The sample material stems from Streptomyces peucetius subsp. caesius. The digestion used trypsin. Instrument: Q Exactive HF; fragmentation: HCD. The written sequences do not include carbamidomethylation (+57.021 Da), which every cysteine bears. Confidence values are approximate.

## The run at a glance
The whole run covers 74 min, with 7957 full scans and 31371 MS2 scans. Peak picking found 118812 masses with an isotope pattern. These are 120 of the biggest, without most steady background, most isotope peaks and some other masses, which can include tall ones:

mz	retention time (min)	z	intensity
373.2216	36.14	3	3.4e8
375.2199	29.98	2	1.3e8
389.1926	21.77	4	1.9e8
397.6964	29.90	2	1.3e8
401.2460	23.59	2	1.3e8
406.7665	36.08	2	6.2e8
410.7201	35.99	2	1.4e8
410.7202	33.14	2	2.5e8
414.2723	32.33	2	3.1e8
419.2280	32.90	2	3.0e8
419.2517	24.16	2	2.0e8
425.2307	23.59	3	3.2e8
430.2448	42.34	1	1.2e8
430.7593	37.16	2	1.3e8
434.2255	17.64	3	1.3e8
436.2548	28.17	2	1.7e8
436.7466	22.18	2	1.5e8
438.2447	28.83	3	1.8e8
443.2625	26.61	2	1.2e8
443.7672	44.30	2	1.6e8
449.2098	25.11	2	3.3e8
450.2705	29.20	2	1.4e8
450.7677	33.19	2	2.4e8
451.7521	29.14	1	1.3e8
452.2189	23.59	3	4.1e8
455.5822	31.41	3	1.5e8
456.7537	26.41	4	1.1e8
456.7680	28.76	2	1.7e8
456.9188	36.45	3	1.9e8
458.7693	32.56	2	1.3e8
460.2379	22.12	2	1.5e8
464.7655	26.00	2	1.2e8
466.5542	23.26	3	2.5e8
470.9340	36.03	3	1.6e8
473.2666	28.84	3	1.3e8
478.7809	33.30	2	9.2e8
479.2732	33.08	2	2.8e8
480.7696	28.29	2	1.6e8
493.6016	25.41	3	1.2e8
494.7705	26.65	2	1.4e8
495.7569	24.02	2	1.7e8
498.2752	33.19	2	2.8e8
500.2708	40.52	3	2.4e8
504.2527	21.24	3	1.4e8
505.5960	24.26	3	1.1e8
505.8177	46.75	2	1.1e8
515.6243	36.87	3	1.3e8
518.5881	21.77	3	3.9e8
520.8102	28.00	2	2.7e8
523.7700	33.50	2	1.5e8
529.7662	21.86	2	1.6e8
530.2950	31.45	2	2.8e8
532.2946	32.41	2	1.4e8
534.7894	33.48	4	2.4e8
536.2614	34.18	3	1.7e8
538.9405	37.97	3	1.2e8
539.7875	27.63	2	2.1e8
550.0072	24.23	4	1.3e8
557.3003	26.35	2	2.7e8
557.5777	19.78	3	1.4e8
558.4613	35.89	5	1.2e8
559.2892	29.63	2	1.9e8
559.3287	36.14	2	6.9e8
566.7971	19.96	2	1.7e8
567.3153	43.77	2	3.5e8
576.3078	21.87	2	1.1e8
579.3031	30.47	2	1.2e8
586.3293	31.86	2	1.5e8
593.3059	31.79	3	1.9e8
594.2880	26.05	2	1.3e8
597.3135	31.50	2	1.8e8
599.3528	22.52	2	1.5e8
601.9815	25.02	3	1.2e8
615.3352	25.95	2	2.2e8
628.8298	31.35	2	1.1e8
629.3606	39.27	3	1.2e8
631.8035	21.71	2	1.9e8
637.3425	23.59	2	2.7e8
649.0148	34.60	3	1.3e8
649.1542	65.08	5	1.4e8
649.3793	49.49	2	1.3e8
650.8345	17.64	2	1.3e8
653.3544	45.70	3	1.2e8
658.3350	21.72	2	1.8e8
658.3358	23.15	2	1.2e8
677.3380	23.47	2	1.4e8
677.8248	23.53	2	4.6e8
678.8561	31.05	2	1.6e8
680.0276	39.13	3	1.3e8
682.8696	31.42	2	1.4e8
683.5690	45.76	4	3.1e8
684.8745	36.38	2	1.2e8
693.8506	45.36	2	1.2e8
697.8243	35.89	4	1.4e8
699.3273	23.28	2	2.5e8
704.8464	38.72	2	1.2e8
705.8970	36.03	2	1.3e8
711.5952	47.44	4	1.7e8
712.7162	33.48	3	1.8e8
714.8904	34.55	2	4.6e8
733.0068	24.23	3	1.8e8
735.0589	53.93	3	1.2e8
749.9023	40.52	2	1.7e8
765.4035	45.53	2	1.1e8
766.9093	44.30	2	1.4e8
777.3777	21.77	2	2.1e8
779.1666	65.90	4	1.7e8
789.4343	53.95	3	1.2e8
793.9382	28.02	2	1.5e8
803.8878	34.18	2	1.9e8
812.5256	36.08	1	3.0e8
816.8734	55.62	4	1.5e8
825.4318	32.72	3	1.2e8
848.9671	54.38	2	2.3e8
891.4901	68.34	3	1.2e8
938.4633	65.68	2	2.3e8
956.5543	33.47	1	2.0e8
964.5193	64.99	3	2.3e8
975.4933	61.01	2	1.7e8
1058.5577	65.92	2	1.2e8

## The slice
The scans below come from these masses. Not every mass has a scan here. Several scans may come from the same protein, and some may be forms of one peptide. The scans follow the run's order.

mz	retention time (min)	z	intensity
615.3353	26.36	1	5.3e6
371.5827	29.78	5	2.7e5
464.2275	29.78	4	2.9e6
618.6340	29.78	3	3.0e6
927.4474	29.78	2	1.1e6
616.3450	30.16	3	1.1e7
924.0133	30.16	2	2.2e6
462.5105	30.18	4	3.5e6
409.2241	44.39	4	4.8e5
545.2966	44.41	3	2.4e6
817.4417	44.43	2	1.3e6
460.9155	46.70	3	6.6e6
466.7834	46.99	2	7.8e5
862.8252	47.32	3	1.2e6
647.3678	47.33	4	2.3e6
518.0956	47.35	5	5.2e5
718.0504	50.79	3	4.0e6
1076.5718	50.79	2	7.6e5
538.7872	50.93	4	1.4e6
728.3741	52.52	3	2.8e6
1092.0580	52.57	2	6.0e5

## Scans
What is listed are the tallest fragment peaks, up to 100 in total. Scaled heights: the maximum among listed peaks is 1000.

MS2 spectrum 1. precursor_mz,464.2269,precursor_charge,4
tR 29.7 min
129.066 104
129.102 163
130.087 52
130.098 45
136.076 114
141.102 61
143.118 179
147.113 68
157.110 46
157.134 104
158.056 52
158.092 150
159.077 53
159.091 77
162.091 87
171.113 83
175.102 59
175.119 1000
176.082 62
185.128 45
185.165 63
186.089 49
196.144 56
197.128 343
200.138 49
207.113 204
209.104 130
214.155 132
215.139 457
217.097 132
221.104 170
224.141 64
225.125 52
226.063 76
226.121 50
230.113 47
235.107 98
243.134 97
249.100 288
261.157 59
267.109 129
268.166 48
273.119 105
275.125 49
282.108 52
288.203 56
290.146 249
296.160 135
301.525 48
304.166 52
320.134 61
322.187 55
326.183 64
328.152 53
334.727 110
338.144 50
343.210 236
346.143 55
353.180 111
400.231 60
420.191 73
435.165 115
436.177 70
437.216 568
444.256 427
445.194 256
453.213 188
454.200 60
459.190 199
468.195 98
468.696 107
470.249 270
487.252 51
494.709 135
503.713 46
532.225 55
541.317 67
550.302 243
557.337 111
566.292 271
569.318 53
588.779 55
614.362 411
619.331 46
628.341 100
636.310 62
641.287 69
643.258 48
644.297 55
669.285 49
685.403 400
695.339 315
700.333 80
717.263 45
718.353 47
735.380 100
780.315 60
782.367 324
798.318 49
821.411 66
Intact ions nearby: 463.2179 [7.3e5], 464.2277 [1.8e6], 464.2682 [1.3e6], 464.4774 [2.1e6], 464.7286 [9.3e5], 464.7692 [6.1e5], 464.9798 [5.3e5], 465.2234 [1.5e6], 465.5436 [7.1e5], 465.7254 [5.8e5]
What each peak is:
m/z 175.119: y1 +R
m/z 290.146: y2 +D
m/z 437.216: y3 +F
m/z 550.302: y4 +L
m/z 735.380: y6 +GQ
m/z 267.109: b2 +EH
m/z 338.144: b3 +A
m/z 798.318: b7
m/z 468.195: b8²⁺ +H
m/z 503.713: b9²⁺ +A
m/z 588.779: b11²⁺ +LG
m/z 157.110: y1-H2O
m/z 158.092: y1-NH3
m/z 273.119: y2-NH3
m/z 420.191: y3-NH3
m/z 718.353: y6-NH3
m/z 249.100: b2-H2O
m/z 320.134: b3-H2O
m/z 435.165: b4-H2O
m/z 643.258: b6-H2O
m/z 780.315: b7-H2O
m/z 459.190: b8-H2O²⁺
m/z 494.709: b9-H2O²⁺
m/z 644.297: b12-NH3²⁺
m/z 700.333: b13-H2O²⁺
m/z 322.187: HAL internal
m/z 468.696: b8²⁺ iso1
Rank 1: EHADAHHHALGQLFDR
Estimated confidence: confident, 99%
Could also be: none found
Source protein: Phosphoenolpyruvate carboxylase (ppc, A0ABY6I6E5)
Probable second peptide in the scan: FSEIYDR/2 at m/z 465.22, with b2 235.107, y3 453.213, y4 566.292, y5 695.339, y6 782.367

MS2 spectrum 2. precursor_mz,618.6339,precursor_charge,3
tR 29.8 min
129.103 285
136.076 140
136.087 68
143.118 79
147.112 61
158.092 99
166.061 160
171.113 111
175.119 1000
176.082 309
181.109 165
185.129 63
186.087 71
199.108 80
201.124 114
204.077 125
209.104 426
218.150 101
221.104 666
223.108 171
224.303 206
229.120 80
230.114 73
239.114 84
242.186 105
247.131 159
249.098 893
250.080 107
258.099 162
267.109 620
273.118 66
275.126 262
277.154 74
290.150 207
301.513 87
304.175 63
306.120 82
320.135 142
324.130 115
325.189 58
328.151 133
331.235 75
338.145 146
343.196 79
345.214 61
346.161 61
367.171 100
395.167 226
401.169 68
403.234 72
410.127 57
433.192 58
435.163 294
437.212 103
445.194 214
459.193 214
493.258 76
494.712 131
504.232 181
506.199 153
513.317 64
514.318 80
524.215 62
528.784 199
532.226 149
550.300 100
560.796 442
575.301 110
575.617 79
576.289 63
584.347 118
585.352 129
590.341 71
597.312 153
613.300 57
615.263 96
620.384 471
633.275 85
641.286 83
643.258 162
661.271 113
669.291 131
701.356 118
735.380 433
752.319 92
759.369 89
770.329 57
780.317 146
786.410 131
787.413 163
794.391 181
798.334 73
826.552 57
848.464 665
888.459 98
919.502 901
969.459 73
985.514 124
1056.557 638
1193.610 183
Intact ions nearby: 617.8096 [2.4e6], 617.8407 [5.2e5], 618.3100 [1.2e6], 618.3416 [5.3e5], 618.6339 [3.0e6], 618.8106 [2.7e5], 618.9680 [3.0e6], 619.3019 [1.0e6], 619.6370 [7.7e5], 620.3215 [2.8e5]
The same neutral mass as scan 1, in a different charge state and at about the same time. Recurring here: that scan's b2, b3, b7, y1, y2, y3, y4 and y6.
What each peak is:
m/z 175.119: y1 +R
m/z 290.150: y2 +D
m/z 437.212: y3 +F
m/z 550.300: y4 +L
m/z 735.380: y6 +GQ
m/z 848.464: y7 +L
m/z 919.502: y8 +A
m/z 1056.557: y9 +H
m/z 528.784: y9²⁺
m/z 1193.610: y10 +H
m/z 597.312: y10²⁺
m/z 701.356: y12²⁺ +AH
m/z 794.391: y14²⁺ +AD
m/z 575.617: y15³⁺ +H
m/z 267.109: b2 +EH
m/z 338.145: b3 +A
m/z 524.215: b5 +DA
m/z 661.271: b6 +H
m/z 798.334: b7 +H
m/z 158.092: y1-NH3
m/z 273.118: y2-NH3
m/z 249.098: b2-H2O
m/z 320.135: b3-H2O
m/z 435.163: b4-H2O
m/z 506.199: b5-H2O
m/z 643.258: b6-H2O
m/z 780.317: b7-H2O
m/z 459.193: b8-H2O²⁺
m/z 494.712: b9-H2O²⁺
m/z 239.114: a2
m/z 633.275: a6
m/z 770.329: a7
m/z 143.118: LG-CO internal
m/z 171.113: LG internal
m/z 181.109: HA-CO internal
m/z 185.129: AL internal
m/z 186.087: GQ internal
m/z 209.104: HA internal
m/z 247.131: HH-CO internal
m/z 275.126: HH internal
m/z 324.130: HAD internal
m/z 346.161: AHH internal
m/z 395.167: HADA internal
Rank 1: EHADAHHHALGQLFDR
Estimated confidence: confident, 99%
Could also be: none found
Source protein: Phosphoenolpyruvate carboxylase (ppc, A0ABY6I6E5)

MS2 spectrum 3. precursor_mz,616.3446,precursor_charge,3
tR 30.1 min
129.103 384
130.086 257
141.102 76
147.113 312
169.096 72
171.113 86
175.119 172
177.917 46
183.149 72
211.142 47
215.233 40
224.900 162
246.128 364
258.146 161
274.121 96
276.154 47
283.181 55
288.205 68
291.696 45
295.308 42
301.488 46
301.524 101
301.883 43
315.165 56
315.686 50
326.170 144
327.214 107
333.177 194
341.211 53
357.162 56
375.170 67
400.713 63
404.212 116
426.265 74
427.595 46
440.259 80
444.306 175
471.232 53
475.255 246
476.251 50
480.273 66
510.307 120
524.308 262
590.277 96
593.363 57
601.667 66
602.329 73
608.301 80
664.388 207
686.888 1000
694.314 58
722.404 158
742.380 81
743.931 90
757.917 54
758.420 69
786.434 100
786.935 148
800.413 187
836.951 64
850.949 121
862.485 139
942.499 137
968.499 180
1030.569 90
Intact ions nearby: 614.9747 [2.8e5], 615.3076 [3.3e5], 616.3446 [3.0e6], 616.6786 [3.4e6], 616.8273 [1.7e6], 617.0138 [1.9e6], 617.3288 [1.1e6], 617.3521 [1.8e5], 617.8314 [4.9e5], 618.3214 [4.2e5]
What each peak is:
m/z 147.113: y1 +K
m/z 276.154: y2 +E
m/z 333.177: y3 +G
m/z 404.212: y4 +A
m/z 475.255: y5 +A
m/z 590.277: y6 +D
m/z 800.413: y8 +PL
m/z 400.713: y8²⁺
m/z 968.499: y10 +PA
m/z 341.211: b6²⁺
m/z 440.259: b8²⁺ +PT
m/z 524.308: b10²⁺ +PA
m/z 686.888: b13²⁺ +PLD
m/z 722.404: b14²⁺ +A
m/z 757.917: b15²⁺ +A
m/z 786.434: b16²⁺ +G
m/z 850.949: b17²⁺ +E
m/z 129.103: y1-H2O
m/z 130.086: y1-NH3
m/z 258.146: y2-H2O
m/z 315.165: y3-H2O
m/z 476.251: y10-NH3²⁺
m/z 480.273: b4-NH3
m/z 593.363: b5-NH3
m/z 664.388: b6-NH3
m/z 862.485: b8-NH3
m/z 1030.569: b10-NH3
m/z 141.102: AP-CO internal
m/z 169.096: AP internal
m/z 183.149: PL-CO internal
m/z 211.142: PL internal
m/z 326.170: PLD internal
m/z 758.420: b15²⁺ iso1
m/z 786.935: b16²⁺ iso1
Rank 1: SRRPLAPTPAPLDAAGEK
Estimated confidence: confident, 99%
Could also be: none found
Source protein: Phosphoenolpyruvate carboxylase (ppc, A0ABY6I6E5)

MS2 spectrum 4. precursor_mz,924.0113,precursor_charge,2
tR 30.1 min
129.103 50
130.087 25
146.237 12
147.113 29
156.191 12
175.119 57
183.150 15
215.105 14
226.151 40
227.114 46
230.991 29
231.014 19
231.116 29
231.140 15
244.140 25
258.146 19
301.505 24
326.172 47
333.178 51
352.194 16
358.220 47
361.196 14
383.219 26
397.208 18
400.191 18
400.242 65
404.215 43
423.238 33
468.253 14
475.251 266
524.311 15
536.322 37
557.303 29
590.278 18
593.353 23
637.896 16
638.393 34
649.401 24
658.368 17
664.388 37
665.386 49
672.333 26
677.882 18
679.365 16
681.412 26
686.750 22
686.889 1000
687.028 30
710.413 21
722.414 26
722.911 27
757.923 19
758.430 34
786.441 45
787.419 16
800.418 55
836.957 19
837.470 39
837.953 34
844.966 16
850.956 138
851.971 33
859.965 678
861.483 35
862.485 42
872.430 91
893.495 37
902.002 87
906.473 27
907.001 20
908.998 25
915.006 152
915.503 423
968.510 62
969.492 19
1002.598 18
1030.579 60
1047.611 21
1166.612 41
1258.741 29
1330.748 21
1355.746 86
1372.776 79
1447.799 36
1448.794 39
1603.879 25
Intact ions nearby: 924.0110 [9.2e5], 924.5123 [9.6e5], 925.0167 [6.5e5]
The same neutral mass as scan 3, in a different charge state and at about the same time. The peaks in common include that scan's b17²⁺, y1, y3, y4, y5, y6, y8 and y10.
What each peak is:
m/z 147.113: y1 +K
m/z 333.178: y3 +GE
m/z 404.215: y4 +A
m/z 475.251: y5 +A
m/z 590.278: y6 +D
m/z 800.418: y8 +PL
m/z 968.510: y10 +PA
m/z 1166.612: y12 +PT
m/z 1447.799: y15 +PLA
m/z 1603.879: y16 +R
m/z 244.140: b2 +SR
m/z 400.242: b3 +R
m/z 681.412: b6 +PLA
m/z 1047.611: b10
m/z 524.311: b10²⁺
m/z 1372.776: b13 +PLD
m/z 686.889: b13²⁺
m/z 722.414: b14²⁺ +A
m/z 757.923: b15²⁺ +A
m/z 786.441: b16²⁺ +G
m/z 850.956: b17²⁺ +E
m/z 129.103: y1-H2O
m/z 130.087: y1-NH3
m/z 258.146: y2-H2O
m/z 227.114: b2-NH3
m/z 383.219: b3-NH3
m/z 593.353: b5-NH3
m/z 664.388: b6-NH3
m/z 862.485: b8-NH3
m/z 1030.579: b10-NH3
m/z 1355.746: b13-NH3
m/z 677.882: b13-H2O²⁺
m/z 915.006: parent-H2O²⁺
m/z 915.503: parent-NH3²⁺
m/z 326.172: PLD internal
m/z 397.208: APLD internal
m/z 722.911: b14²⁺ iso1
m/z 758.430: b15²⁺ iso1
m/z 1448.794: y15 iso1
Rank 1: SRRPLAPTPAPLDAAGEK
Estimated confidence: confident, 99%
Could also be: none found
Source protein: Phosphoenolpyruvate carboxylase (ppc, A0ABY6I6E5)

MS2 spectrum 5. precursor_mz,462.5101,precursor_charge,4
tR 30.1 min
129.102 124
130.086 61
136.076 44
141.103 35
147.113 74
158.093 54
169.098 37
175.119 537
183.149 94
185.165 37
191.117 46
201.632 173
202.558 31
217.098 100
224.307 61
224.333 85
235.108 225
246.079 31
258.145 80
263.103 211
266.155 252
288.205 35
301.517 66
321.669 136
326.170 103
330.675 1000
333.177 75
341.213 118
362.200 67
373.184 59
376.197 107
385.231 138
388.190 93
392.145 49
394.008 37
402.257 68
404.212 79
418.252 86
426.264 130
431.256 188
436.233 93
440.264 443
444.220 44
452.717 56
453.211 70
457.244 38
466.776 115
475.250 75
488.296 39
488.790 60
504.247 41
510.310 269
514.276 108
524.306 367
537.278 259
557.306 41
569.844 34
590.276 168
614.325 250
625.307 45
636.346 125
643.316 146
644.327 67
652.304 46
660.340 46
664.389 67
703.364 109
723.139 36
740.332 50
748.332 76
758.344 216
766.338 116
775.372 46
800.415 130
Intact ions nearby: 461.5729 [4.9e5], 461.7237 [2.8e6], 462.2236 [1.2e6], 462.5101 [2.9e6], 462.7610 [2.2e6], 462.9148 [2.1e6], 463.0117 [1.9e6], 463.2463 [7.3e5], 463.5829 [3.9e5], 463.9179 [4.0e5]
The same neutral mass as scan 3, at another charge and at about the same time. Shared peaks include scan 3's b8²⁺, b10²⁺, y1, y3, y4, y5, y6 and y8.
What each peak is:
m/z 147.113: y1 +K
m/z 333.177: y3 +GE
m/z 404.212: y4 +A
m/z 475.250: y5 +A
m/z 590.276: y6 +D
m/z 703.364: y7 +L
m/z 800.415: y8 +P
m/z 436.233: y9²⁺ +A
m/z 341.213: b6²⁺
m/z 440.264: b8²⁺ +PT
m/z 488.790: b9²⁺ +P
m/z 524.306: b10²⁺ +A
m/z 129.102: y1-H2O
m/z 130.086: y1-NH3
m/z 258.145: y2-H2O
m/z 457.244: y5-H2O
m/z 664.389: b6-NH3
m/z 431.256: b8-H2O²⁺
m/z 326.170: PLD internal
Rank 1: SRRPLAPTPAPLDAAGEK
Estimated confidence: confident, 99%
Could also be: none found
Source protein: Phosphoenolpyruvate carboxylase (ppc, A0ABY6I6E5)
Probable second peptide in the scan: RTDALGHVTFGGR/3 at m/z 462.91, with y1 175.119, b3 373.184, b4 444.220, y5 537.278, b5 557.306, b6 614.325, y6 636.346

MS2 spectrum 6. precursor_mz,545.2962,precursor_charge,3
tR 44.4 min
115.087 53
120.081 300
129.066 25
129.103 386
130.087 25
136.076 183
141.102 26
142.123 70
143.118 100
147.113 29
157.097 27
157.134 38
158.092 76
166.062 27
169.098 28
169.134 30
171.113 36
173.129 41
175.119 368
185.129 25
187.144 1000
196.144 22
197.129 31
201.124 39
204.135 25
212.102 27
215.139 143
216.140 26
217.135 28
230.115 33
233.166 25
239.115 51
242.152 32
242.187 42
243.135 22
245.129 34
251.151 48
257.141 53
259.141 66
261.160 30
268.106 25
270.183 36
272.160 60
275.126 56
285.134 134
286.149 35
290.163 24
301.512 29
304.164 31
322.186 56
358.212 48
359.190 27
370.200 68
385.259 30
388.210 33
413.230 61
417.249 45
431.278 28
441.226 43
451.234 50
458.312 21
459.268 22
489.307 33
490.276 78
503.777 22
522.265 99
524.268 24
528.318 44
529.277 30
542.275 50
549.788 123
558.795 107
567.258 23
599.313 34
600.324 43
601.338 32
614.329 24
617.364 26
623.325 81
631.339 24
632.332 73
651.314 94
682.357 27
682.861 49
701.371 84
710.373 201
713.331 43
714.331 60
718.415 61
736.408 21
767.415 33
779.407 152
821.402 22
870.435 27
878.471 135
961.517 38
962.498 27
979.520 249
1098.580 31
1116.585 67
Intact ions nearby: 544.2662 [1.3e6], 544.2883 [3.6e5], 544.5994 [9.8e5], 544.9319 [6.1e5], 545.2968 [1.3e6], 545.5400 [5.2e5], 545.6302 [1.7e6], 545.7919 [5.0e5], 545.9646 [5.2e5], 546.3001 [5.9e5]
What each peak is:
m/z 175.119: y1 +R
m/z 304.164: y2 +E
m/z 451.234: y3 +F
m/z 522.265: y4 +A
m/z 651.314: y5 +E
m/z 779.407: y6 +K
m/z 878.471: y7 +V
m/z 979.520: y8 +T
m/z 1116.585: y9 +H
m/z 558.795: y9²⁺
m/z 632.332: y10²⁺ +F
m/z 710.373: y12²⁺ +GV
m/z 215.139: b2 +TL
m/z 272.160: b3 +G
m/z 158.092: y1-NH3
m/z 286.149: y2-H2O
m/z 961.517: y8-H2O
m/z 962.498: y8-NH3
m/z 1098.580: y9-H2O
m/z 549.788: y9-H2O²⁺
m/z 623.325: y10-H2O²⁺
m/z 701.371: y12-H2O²⁺
m/z 197.129: b2-H2O
m/z 187.144: a2
m/z 129.103: GV-CO internal
m/z 143.118: LG-CO internal
m/z 157.097: GV internal
m/z 171.113: LG internal
m/z 173.129: TV-CO internal
m/z 201.124: TV internal
m/z 239.115: HT internal
m/z 257.141: FH-CO internal
m/z 270.183: LGV internal
m/z 285.134: FH internal
m/z 417.249: LGVF internal
m/z 441.226: GVFH internal
m/z 120.081: Imm-F
Rank 1: TLGVFHTVKEAFER
Estimated confidence: confident, 99%
Could also be: none found
Source protein: Phosphoenolpyruvate carboxylase (ppc, A0ABY6I6E5)

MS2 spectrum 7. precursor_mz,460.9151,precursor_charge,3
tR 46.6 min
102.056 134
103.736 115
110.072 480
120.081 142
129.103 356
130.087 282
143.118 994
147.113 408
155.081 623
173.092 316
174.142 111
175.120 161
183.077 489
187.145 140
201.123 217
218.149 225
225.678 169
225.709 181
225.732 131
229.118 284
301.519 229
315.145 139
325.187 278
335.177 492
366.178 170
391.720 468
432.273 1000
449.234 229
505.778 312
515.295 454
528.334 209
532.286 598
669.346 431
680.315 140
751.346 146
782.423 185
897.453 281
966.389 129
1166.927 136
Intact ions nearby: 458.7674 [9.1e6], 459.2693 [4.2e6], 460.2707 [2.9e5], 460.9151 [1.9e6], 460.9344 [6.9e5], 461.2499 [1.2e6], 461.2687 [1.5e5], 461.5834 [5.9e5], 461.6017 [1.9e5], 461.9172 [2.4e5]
What each peak is:
m/z 147.113: y1 +K
m/z 218.149: y2 +A
m/z 532.286: y5 +AGW
m/z 669.346: y6 +H
m/z 335.177: y6²⁺
m/z 782.423: y7 +L
m/z 391.720: y7²⁺
m/z 897.453: y8 +D
m/z 449.234: y8²⁺
m/z 505.778: y9²⁺ +I
m/z 129.103: y1-H2O
m/z 130.087: y1-NH3
m/z 201.123: y2-NH3
m/z 183.077: b2-H2O
m/z 102.056: a1
m/z 173.092: a2
m/z 229.118: ID internal
m/z 315.145: AGW internal
m/z 366.178: DLH internal
m/z 110.072: Imm-H
Rank 1: EAGLIDLHAGWAK
Estimated confidence: possible, 50%
Could also be: EAGLLDLHAGWAK (possible, 50%)
Source protein: Phosphoenolpyruvate carboxylase (ppc, A0ABY6I6E5)

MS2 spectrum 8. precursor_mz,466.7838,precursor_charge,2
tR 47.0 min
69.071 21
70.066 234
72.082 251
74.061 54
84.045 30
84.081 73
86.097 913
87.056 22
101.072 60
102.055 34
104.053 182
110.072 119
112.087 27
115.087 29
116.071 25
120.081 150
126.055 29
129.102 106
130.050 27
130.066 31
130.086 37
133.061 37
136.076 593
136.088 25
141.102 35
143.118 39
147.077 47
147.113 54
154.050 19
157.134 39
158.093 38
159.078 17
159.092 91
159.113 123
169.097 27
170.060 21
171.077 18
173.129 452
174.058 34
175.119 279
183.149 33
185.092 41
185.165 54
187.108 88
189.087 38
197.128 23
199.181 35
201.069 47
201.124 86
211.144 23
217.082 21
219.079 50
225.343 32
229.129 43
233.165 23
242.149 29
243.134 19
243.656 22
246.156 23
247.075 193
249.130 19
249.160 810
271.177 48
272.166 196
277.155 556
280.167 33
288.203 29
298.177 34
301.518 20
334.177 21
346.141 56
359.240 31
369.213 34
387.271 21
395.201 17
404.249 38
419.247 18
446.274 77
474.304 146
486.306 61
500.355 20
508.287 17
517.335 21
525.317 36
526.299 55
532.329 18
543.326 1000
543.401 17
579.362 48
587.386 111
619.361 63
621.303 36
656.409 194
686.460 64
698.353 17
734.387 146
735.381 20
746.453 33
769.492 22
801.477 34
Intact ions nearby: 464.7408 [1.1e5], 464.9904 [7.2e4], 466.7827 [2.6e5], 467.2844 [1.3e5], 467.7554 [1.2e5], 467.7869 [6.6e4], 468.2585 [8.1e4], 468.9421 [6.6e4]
What each peak is:
m/z 175.119: y1 +R
m/z 246.156: y2 +A
m/z 359.240: y3 +L
m/z 446.274: y4 +S
m/z 543.326: y5 +P
m/z 272.166: y5²⁺
m/z 656.409: y6 +I
m/z 769.492: y7 +L
m/z 277.155: b2 +YL
m/z 158.093: y1-NH3
m/z 229.129: y2-NH3
m/z 525.317: y5-H2O
m/z 526.299: y5-NH3
m/z 249.160: a2
m/z 173.129: SL-CO internal
m/z 183.149: IP-CO internal
m/z 185.092: PS internal
m/z 201.124: SL internal
m/z 211.144: IP internal
m/z 280.167: IPS-H2O internal
m/z 298.177: IPS internal
m/z 369.213: PSLA internal
m/z 70.066: Imm-P
m/z 86.097: Imm-L/I
m/z 112.087: Imm-R-NH3
m/z 136.076: Imm-Y
Rank 1: YLIPSLAR
Estimated confidence: confident, 99%
Could also be: none found
Source protein: Phosphoenolpyruvate carboxylase (ppc, A0ABY6I6E5)
Probable second peptide in the scan: MDVISVIR/2 at m/z 466.77, with b2 247.075, y2 288.203, b3 346.141, y3 387.271, y4 474.304, y5 587.386, y6 686.460

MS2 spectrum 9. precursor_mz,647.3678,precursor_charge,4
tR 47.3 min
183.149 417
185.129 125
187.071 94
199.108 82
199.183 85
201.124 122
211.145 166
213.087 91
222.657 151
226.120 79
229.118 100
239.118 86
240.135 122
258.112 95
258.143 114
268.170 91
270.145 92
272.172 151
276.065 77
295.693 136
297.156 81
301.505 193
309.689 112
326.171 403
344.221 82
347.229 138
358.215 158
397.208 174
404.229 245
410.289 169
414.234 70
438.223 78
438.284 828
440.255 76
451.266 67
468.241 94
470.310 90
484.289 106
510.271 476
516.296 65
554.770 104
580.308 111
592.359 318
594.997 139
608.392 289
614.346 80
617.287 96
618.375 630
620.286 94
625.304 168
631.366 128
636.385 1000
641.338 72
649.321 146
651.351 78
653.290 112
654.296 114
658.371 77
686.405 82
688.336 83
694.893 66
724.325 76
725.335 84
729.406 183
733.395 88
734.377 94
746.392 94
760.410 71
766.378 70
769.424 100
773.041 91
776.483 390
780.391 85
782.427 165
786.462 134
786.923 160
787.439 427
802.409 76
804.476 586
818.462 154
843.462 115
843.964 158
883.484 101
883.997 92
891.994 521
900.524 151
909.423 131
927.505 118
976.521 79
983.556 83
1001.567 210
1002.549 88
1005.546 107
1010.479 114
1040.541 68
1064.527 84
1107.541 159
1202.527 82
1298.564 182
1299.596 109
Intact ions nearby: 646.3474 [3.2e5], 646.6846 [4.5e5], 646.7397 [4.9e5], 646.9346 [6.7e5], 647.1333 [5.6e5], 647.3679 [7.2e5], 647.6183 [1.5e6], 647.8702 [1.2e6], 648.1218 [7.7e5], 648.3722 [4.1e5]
What each peak is:
m/z 347.229: y3 +TVK
m/z 484.289: y4 +H
m/z 631.366: y5 +F
m/z 787.439: y7 +GV
m/z 900.524: y8 +L
m/z 1001.567: y9 +T
m/z 658.371: y12²⁺ +GEK
m/z 729.406: y14²⁺ +AA
m/z 786.923: y15²⁺ +D
m/z 843.462: y16²⁺ +L
m/z 891.994: y17²⁺ +P
m/z 594.997: y17³⁺
m/z 927.505: y18²⁺ +A
m/z 438.284: b4
m/z 268.170: b5²⁺ +P
m/z 636.385: b6 +T
m/z 804.476: b8 +PA
m/z 451.266: b9²⁺ +P
m/z 843.964: b17²⁺
m/z 769.424: y7-H2O
m/z 983.556: y9-H2O
m/z 883.484: y17-NH3²⁺
m/z 618.375: b6-H2O
m/z 309.689: b6-H2O²⁺
m/z 358.215: b7-H2O²⁺
m/z 786.462: b8-H2O
m/z 410.289: a4
m/z 608.392: a6
m/z 776.483: a8
m/z 183.149: PL-CO internal
m/z 185.129: LA internal
m/z 187.071: DA internal
m/z 199.108: PT internal
m/z 201.124: TV internal
m/z 211.145: PL internal
m/z 229.118: LD internal
m/z 240.135: EK-H2O internal
m/z 258.143: EK internal
m/z 270.145: APT internal
m/z 326.171: PLD internal
m/z 397.208: APLD internal
Rank 1: RPLAPTPAPLDAAGEKTLGVFHTVK
Estimated confidence: confident, 99%
Could also be: none found
Source protein: Phosphoenolpyruvate carboxylase (ppc, A0ABY6I6E5)

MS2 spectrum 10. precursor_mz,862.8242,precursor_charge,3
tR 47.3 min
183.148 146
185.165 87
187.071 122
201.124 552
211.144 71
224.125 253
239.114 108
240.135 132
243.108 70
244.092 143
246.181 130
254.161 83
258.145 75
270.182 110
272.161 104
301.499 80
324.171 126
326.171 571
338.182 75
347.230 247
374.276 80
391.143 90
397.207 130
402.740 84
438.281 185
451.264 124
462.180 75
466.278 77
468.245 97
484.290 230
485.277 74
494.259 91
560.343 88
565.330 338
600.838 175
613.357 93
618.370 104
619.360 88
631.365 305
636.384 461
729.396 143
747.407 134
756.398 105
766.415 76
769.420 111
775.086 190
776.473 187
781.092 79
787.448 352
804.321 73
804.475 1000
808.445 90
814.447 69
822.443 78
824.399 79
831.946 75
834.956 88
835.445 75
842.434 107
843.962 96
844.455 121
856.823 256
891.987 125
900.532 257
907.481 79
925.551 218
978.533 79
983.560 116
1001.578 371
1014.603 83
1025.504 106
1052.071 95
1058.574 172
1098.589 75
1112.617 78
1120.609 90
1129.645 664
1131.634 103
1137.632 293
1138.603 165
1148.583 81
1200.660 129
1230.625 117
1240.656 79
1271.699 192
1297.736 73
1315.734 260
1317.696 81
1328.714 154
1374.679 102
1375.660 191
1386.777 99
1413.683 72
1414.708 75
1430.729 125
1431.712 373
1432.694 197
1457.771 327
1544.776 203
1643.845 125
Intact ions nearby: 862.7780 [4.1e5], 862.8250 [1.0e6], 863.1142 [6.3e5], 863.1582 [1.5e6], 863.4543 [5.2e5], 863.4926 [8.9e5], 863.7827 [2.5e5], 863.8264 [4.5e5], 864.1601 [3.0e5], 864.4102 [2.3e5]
The same neutral mass as scan 9, in a different charge state and at about the same time. Recurring here: scan 9's b17²⁺, y3, y4, y5, y7, y8, y9 and y17²⁺.
What each peak is:
m/z 246.181: y2 +VK
m/z 347.230: y3 +T
m/z 484.290: y4 +H
m/z 631.365: y5 +F
m/z 787.448: y7 +GV
m/z 900.532: y8 +L
m/z 1001.578: y9 +T
m/z 1315.734: y12 +GEK
m/z 1386.777: y13 +A
m/z 891.987: y17²⁺
m/z 254.161: b2 +RP
m/z 438.281: b4 +LA
m/z 636.384: b6 +PT
m/z 804.475: b8 +PA
m/z 402.740: b8²⁺
m/z 451.264: b9²⁺ +P
m/z 1014.603: b10 +L
m/z 1129.645: b11 +D
m/z 565.330: b11²⁺
m/z 1200.660: b12 +A
m/z 600.838: b12²⁺
m/z 1271.699: b13 +A
m/z 1328.714: b14 +G
m/z 1457.771: b15 +E
m/z 729.396: b15²⁺
m/z 843.962: b17²⁺ +KT
m/z 978.533: b20²⁺ +LGV
m/z 1052.071: b21²⁺ +F
m/z 1120.609: b22²⁺ +H
m/z 466.278: y4-H2O
m/z 613.357: y5-H2O
m/z 769.420: y7-H2O
m/z 983.560: y9-H2O
m/z 1297.736: y12-H2O
m/z 618.370: b6-H2O
m/z 619.360: b6-NH3
m/z 1112.617: b11-NH3
m/z 834.956: b17-H2O²⁺
m/z 835.445: b17-NH3²⁺
m/z 776.473: a8
m/z 856.823: parent-H2O³⁺
m/z 183.148: PL-CO internal
m/z 187.071: DA internal
m/z 201.124: TV internal
m/z 211.144: PL internal
m/z 239.114: HT internal
m/z 240.135: EK-H2O internal
m/z 258.145: EK internal
m/z 270.182: LGV internal
m/z 272.161: TLG internal
m/z 326.171: PLD internal
m/z 338.182: HTV internal
m/z 397.207: APLD internal
m/z 468.245: PLDAA internal
m/z 494.259: PAPLD internal
Rank 1: RPLAPTPAPLDAAGEKTLGVFHTVK
Estimated confidence: confident, 99%
Could also be: none found
Source protein: Phosphoenolpyruvate carboxylase (ppc, A0ABY6I6E5)

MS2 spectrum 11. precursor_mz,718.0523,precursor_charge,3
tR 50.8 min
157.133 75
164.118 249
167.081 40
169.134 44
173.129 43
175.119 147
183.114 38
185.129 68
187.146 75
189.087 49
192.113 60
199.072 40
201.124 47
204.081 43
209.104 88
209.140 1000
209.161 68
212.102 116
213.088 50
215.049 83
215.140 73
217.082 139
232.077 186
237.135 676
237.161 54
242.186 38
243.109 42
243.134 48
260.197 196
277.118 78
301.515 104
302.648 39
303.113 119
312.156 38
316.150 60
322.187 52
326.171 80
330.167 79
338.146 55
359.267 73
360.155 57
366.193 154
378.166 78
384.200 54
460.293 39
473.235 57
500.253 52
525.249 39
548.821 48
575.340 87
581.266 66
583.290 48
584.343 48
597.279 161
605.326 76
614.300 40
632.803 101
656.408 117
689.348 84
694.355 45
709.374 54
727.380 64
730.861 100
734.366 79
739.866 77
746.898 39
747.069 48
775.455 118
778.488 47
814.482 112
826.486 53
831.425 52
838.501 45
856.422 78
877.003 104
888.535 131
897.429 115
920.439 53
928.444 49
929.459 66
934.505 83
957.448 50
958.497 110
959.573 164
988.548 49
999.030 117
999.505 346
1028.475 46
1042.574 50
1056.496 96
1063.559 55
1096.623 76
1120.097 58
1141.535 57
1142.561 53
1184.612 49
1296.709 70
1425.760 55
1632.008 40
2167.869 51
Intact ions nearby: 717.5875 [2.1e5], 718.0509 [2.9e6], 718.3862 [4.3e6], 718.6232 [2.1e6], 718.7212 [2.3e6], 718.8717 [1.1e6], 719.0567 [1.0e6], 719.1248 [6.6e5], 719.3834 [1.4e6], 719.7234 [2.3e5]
What each peak is:
m/z 260.197: y2 +LK
m/z 359.267: y3 +V
m/z 575.340: y5 +SE
m/z 775.455: y7 +TV
m/z 888.535: y8 +L
m/z 959.573: y9 +A
m/z 1096.623: y10 +H
m/z 548.821: y10²⁺
m/z 1296.709: y12 +AE
m/z 1425.760: y13 +E
m/z 958.497: y17²⁺
m/z 237.135: b2 +HV
m/z 384.200: b3 +F
m/z 614.300: b5 +ET
m/z 727.380: b6 +I
m/z 856.422: b7 +E
m/z 1056.496: b9 +AE
m/z 597.279: b10²⁺ +H
m/z 632.803: b11²⁺ +A
m/z 689.348: b12²⁺ +L
m/z 739.866: b13²⁺ +T
m/z 897.429: b16²⁺ +VSE
m/z 242.186: y2-H2O
m/z 656.408: y6-H2O
m/z 999.030: y18-H2O²⁺
m/z 366.193: b3-H2O
m/z 709.374: b6-H2O
m/z 730.861: b13-H2O²⁺
m/z 209.140: a2
m/z 157.133: AL-CO internal
m/z 173.129: TV-CO internal
m/z 183.114: TV-H2O internal
m/z 185.129: AL internal
m/z 187.146: TI-CO internal
m/z 189.087: SE-CO internal
m/z 199.072: SE-H2O internal
m/z 201.124: TV internal
m/z 209.104: HA internal
m/z 215.140: TI internal
m/z 217.082: SE internal
m/z 243.134: IE internal
m/z 277.118: FE internal
m/z 316.150: VSE internal
m/z 322.187: HAL internal
m/z 338.146: AEH internal
m/z 360.155: FET-H2O internal
m/z 378.166: FET internal
Rank 1: HVFETIEAEHALTVSEVLK
Estimated confidence: confident, 99%
Could also be: none found
Source protein: Phosphoenolpyruvate carboxylase (ppc, A0ABY6I6E5)

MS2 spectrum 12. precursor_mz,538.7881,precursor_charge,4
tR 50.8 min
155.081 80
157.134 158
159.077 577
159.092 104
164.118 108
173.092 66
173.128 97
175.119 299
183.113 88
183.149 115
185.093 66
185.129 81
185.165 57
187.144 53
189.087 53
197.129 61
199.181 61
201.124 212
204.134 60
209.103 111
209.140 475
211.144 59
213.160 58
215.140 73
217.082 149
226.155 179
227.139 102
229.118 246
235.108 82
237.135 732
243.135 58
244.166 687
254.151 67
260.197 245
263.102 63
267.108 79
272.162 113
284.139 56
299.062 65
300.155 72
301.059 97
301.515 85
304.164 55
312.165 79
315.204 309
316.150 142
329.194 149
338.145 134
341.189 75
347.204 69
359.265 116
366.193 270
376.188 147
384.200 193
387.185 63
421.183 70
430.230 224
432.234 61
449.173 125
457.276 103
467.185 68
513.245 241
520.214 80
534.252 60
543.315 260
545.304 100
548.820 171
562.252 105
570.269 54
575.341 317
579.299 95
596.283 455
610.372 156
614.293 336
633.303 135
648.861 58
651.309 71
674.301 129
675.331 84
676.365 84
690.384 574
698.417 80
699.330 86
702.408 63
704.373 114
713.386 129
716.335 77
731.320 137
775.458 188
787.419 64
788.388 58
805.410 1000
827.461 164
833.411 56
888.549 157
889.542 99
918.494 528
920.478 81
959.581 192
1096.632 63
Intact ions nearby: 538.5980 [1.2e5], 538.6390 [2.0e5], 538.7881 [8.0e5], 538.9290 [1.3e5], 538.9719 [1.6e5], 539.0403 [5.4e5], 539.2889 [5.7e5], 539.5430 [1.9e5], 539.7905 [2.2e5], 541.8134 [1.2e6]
The same neutral mass as scan 11, in a different charge state and at about the same time. Shared peaks include that scan's y2, y3, y5, y7, y8, y9, y10 and y10²⁺.
What each peak is:
m/z 260.197: y2 +LK
m/z 359.265: y3 +V
m/z 575.341: y5 +SE
m/z 775.458: y7 +TV
m/z 888.549: y8 +L
m/z 959.581: y9 +A
m/z 1096.632: y10 +H
m/z 548.820: y10²⁺
m/z 648.861: y12²⁺ +AE
m/z 713.386: y13²⁺ +E
m/z 237.135: b2 +HV
m/z 384.200: b3 +F
m/z 513.245: b4 +E
m/z 614.293: b5 +T
m/z 329.194: y6-NH3²⁺
m/z 704.373: y13-H2O²⁺
m/z 366.193: b3-H2O
m/z 596.283: b5-H2O
m/z 209.140: a2
m/z 316.150: VSE internal
m/z 338.145: AEH internal
m/z 376.188: VFE internal
m/z 467.185: EAEH internal
Rank 1: HVFETIEAEHALTVSEVLK
Estimated confidence: confident, 99%
Could also be: none found
Source protein: Phosphoenolpyruvate carboxylase (ppc, A0ABY6I6E5)

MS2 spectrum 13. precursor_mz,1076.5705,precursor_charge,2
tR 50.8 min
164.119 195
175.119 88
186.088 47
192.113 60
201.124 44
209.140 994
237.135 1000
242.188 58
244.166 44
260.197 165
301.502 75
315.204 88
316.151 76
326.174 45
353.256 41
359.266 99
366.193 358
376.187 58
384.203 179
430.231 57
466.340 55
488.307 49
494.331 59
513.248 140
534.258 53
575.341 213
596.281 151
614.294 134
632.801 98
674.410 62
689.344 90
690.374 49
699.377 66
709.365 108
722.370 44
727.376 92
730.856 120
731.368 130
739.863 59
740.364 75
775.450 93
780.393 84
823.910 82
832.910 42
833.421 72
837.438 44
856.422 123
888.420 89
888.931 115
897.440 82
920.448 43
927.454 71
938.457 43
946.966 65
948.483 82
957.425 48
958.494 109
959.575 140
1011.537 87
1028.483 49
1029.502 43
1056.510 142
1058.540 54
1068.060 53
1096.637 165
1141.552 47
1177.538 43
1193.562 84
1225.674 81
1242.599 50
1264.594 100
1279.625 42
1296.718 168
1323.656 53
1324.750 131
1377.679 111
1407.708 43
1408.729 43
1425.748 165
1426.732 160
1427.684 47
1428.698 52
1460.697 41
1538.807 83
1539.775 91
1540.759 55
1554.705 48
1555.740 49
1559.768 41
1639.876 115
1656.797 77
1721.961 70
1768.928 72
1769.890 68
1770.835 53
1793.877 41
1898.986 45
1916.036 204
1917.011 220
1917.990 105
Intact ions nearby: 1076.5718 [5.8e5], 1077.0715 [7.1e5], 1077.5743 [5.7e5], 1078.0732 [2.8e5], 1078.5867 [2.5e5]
Same neutral mass as scan 12, in a different charge state and at about the same time. Recurring here: scan 12's b4, b5, y2, y3, y5, y7, y9 and y10.
What each peak is:
m/z 260.197: y2 +LK
m/z 359.266: y3 +V
m/z 488.307: y4 +E
m/z 575.341: y5 +S
m/z 674.410: y6 +V
m/z 775.450: y7 +T
m/z 959.575: y9 +AL
m/z 1096.637: y10 +H
m/z 1225.674: y11 +E
m/z 1296.718: y12 +A
m/z 1425.748: y13 +E
m/z 1639.876: y15 +TI
m/z 1768.928: y16 +E
m/z 958.494: y17²⁺ +F
m/z 237.135: b2 +HV
m/z 384.203: b3 +F
m/z 513.248: b4 +E
m/z 614.294: b5 +T
m/z 727.376: b6 +I
m/z 856.422: b7 +E
m/z 927.454: b8 +A
m/z 1056.510: b9 +E
m/z 1193.562: b10 +H
m/z 1264.594: b11 +A
m/z 632.801: b11²⁺
m/z 1377.679: b12 +L
m/z 689.344: b12²⁺
m/z 739.863: b13²⁺ +T
m/z 832.910: b15²⁺ +VS
m/z 1793.877: b16 +E
m/z 897.440: b16²⁺
m/z 946.966: b17²⁺ +V
m/z 242.188: y2-H2O
m/z 1408.729: y13-NH3
m/z 1898.986: y17-NH3
m/z 366.193: b3-H2O
m/z 596.281: b5-H2O
m/z 709.365: b6-H2O
m/z 730.856: b13-H2O²⁺
m/z 1559.768: b14-H2O
m/z 780.393: b14-H2O²⁺
m/z 823.910: b15-H2O²⁺
m/z 209.140: a2
m/z 1068.060: parent-NH3²⁺
m/z 201.124: TV internal
m/z 316.151: VSE internal
m/z 376.187: VFE internal
m/z 740.364: b13²⁺ iso1
Rank 1: HVFETIEAEHALTVSEVLK
Estimated confidence: confident, 99%
Could also be: none found
Source protein: Phosphoenolpyruvate carboxylase (ppc, A0ABY6I6E5)

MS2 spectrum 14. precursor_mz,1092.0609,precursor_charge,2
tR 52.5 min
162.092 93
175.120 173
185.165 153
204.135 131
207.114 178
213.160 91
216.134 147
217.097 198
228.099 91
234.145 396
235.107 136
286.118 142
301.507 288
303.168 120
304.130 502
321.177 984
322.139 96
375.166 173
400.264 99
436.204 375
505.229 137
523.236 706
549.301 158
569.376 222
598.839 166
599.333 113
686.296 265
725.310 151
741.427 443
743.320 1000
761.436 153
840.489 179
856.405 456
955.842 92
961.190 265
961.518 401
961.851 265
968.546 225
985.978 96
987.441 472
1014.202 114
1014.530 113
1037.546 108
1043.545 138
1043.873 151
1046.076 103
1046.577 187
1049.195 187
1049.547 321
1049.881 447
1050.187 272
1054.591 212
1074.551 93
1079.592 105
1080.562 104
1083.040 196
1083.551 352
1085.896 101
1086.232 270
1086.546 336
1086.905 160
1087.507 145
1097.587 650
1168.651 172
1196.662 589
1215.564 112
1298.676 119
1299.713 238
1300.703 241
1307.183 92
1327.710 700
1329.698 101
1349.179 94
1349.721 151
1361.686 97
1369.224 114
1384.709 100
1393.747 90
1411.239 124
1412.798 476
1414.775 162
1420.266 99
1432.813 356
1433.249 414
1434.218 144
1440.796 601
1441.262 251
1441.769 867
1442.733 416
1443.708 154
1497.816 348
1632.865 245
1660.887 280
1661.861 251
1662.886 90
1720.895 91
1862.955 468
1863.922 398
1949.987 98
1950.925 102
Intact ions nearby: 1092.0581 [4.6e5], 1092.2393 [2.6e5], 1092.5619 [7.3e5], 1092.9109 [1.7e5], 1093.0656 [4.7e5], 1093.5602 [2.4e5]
What each peak is:
m/z 234.145: y2 +SK
m/z 321.177: y3 +S
m/z 436.204: y4 +D
m/z 523.236: y5 +S
m/z 686.296: y6 +Y
m/z 743.320: y7 +G
m/z 856.405: y8 +L
m/z 987.441: y9 +M
m/z 1215.564: y11 +EV
m/z 985.978: y18²⁺
m/z 213.160: b2 +LV
m/z 569.376: b5 +SLR
m/z 741.427: b7 +GD
m/z 840.489: b8 +V
m/z 968.546: b9 +Q
m/z 1097.587: b10 +E
m/z 549.301: b10²⁺
m/z 1196.662: b11 +V
m/z 598.839: b11²⁺
m/z 1327.710: b12 +M
m/z 1440.796: b13 +L
m/z 1497.816: b14 +G
m/z 1660.887: b15 +Y
m/z 1862.955: b17 +SD
m/z 1949.987: b18 +S
m/z 216.134: y2-H2O
m/z 303.168: y3-H2O
m/z 505.229: y5-H2O
m/z 725.310: y7-H2O
m/z 1079.592: b10-H2O
m/z 1080.562: b10-NH3
m/z 185.165: a2
m/z 1299.713: a12
m/z 1412.798: a13
m/z 1083.040: parent-H2O²⁺
m/z 1083.551: parent-NH3²⁺
Rank 1: LVSLRGDVQEVMLGYSDSSK
Estimated confidence: confident, 99%
Could also be: none found
Source protein: Phosphoenolpyruvate carboxylase (ppc, A0ABY6I6E5)

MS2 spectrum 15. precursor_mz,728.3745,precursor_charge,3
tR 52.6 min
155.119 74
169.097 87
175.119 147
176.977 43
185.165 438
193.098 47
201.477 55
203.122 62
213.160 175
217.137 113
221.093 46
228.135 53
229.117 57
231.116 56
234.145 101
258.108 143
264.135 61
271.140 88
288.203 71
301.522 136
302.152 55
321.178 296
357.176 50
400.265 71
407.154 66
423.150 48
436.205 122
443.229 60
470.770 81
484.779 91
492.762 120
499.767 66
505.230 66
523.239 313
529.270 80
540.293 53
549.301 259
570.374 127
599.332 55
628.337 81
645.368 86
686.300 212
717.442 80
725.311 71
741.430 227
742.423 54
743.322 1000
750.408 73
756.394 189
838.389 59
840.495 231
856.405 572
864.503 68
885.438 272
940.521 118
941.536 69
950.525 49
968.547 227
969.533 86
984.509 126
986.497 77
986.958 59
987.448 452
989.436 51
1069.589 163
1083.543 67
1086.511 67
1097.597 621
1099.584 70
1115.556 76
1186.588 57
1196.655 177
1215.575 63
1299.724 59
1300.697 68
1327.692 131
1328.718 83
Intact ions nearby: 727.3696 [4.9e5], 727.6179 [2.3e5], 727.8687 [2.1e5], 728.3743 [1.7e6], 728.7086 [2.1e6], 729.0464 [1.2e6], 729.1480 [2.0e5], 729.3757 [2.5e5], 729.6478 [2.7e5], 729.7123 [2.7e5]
The same neutral mass as scan 14, at another charge and at about the same time. Recurring here: that scan's y2, y3, y4, y5, y6, y7, y8 and y9.
What each peak is:
m/z 234.145: y2 +SK
m/z 321.178: y3 +S
m/z 436.205: y4 +D
m/z 523.239: y5 +S
m/z 686.300: y6 +Y
m/z 743.322: y7 +G
m/z 856.405: y8 +L
m/z 987.448: y9 +M
m/z 1086.511: y10 +V
m/z 213.160: b2 +LV
m/z 741.430: b7
m/z 840.495: b8 +V
m/z 968.547: b9 +Q
m/z 484.779: b9²⁺
m/z 1097.597: b10 +E
m/z 549.301: b10²⁺
m/z 1196.655: b11 +V
m/z 1327.692: b12 +M
m/z 505.230: y5-H2O
m/z 725.311: y7-H2O
m/z 838.389: y8-H2O
m/z 540.293: b10-H2O²⁺
m/z 185.165: a2
m/z 193.098: GY-CO internal
m/z 203.122: VM-CO internal
m/z 221.093: GY internal
m/z 228.135: VQ internal
m/z 229.117: EV internal
m/z 231.116: VM internal
m/z 258.108: QE internal
m/z 302.152: MLG internal
m/z 357.176: VQE internal
m/z 423.150: GYSD internal
Rank 1: LVSLRGDVQEVMLGYSDSSK
Estimated confidence: confident, 99%
Could also be: none found
Source protein: Phosphoenolpyruvate carboxylase (ppc, A0ABY6I6E5)

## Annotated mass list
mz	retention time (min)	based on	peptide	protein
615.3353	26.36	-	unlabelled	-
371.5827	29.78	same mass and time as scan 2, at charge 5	EHADAHHHALGQLFDR	ppc
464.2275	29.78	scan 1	EHADAHHHALGQLFDR	ppc
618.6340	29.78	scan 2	EHADAHHHALGQLFDR	ppc
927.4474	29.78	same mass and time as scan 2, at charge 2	EHADAHHHALGQLFDR	ppc
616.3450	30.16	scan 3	SRRPLAPTPAPLDAAGEK	ppc
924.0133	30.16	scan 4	SRRPLAPTPAPLDAAGEK	ppc
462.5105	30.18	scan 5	SRRPLAPTPAPLDAAGEK	ppc
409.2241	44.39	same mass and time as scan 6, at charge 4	TLGVFHTVKEAFER	ppc
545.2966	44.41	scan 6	TLGVFHTVKEAFER	ppc
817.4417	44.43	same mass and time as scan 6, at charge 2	TLGVFHTVKEAFER	ppc
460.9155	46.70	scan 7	EAGLIDLHAGWAK (I or L uncertain)	ppc
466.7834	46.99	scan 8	YLIPSLAR	ppc
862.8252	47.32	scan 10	RPLAPTPAPLDAAGEKTLGVFHTVK	ppc
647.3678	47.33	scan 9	RPLAPTPAPLDAAGEKTLGVFHTVK	ppc
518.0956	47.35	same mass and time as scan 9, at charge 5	RPLAPTPAPLDAAGEKTLGVFHTVK	ppc
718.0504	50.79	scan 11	HVFETIEAEHALTVSEVLK	ppc
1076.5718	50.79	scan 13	HVFETIEAEHALTVSEVLK	ppc
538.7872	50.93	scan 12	HVFETIEAEHALTVSEVLK	ppc
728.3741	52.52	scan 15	LVSLRGDVQEVMLGYSDSSK	ppc
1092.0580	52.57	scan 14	LVSLRGDVQEVMLGYSDSSK	ppc

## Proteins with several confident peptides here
- Scans 1, 2, 3, 4, 5, 6, 7, 8, 9, 10, 11, 12, 13, 14 and 15: 8 peptides of Phosphoenolpyruvate carboxylase (ppc, A0ABY6I6E5). These scans cover residues 403-418, 444-475, 504-516, 548-567, 642-649 and 819-837 of its 909 residues.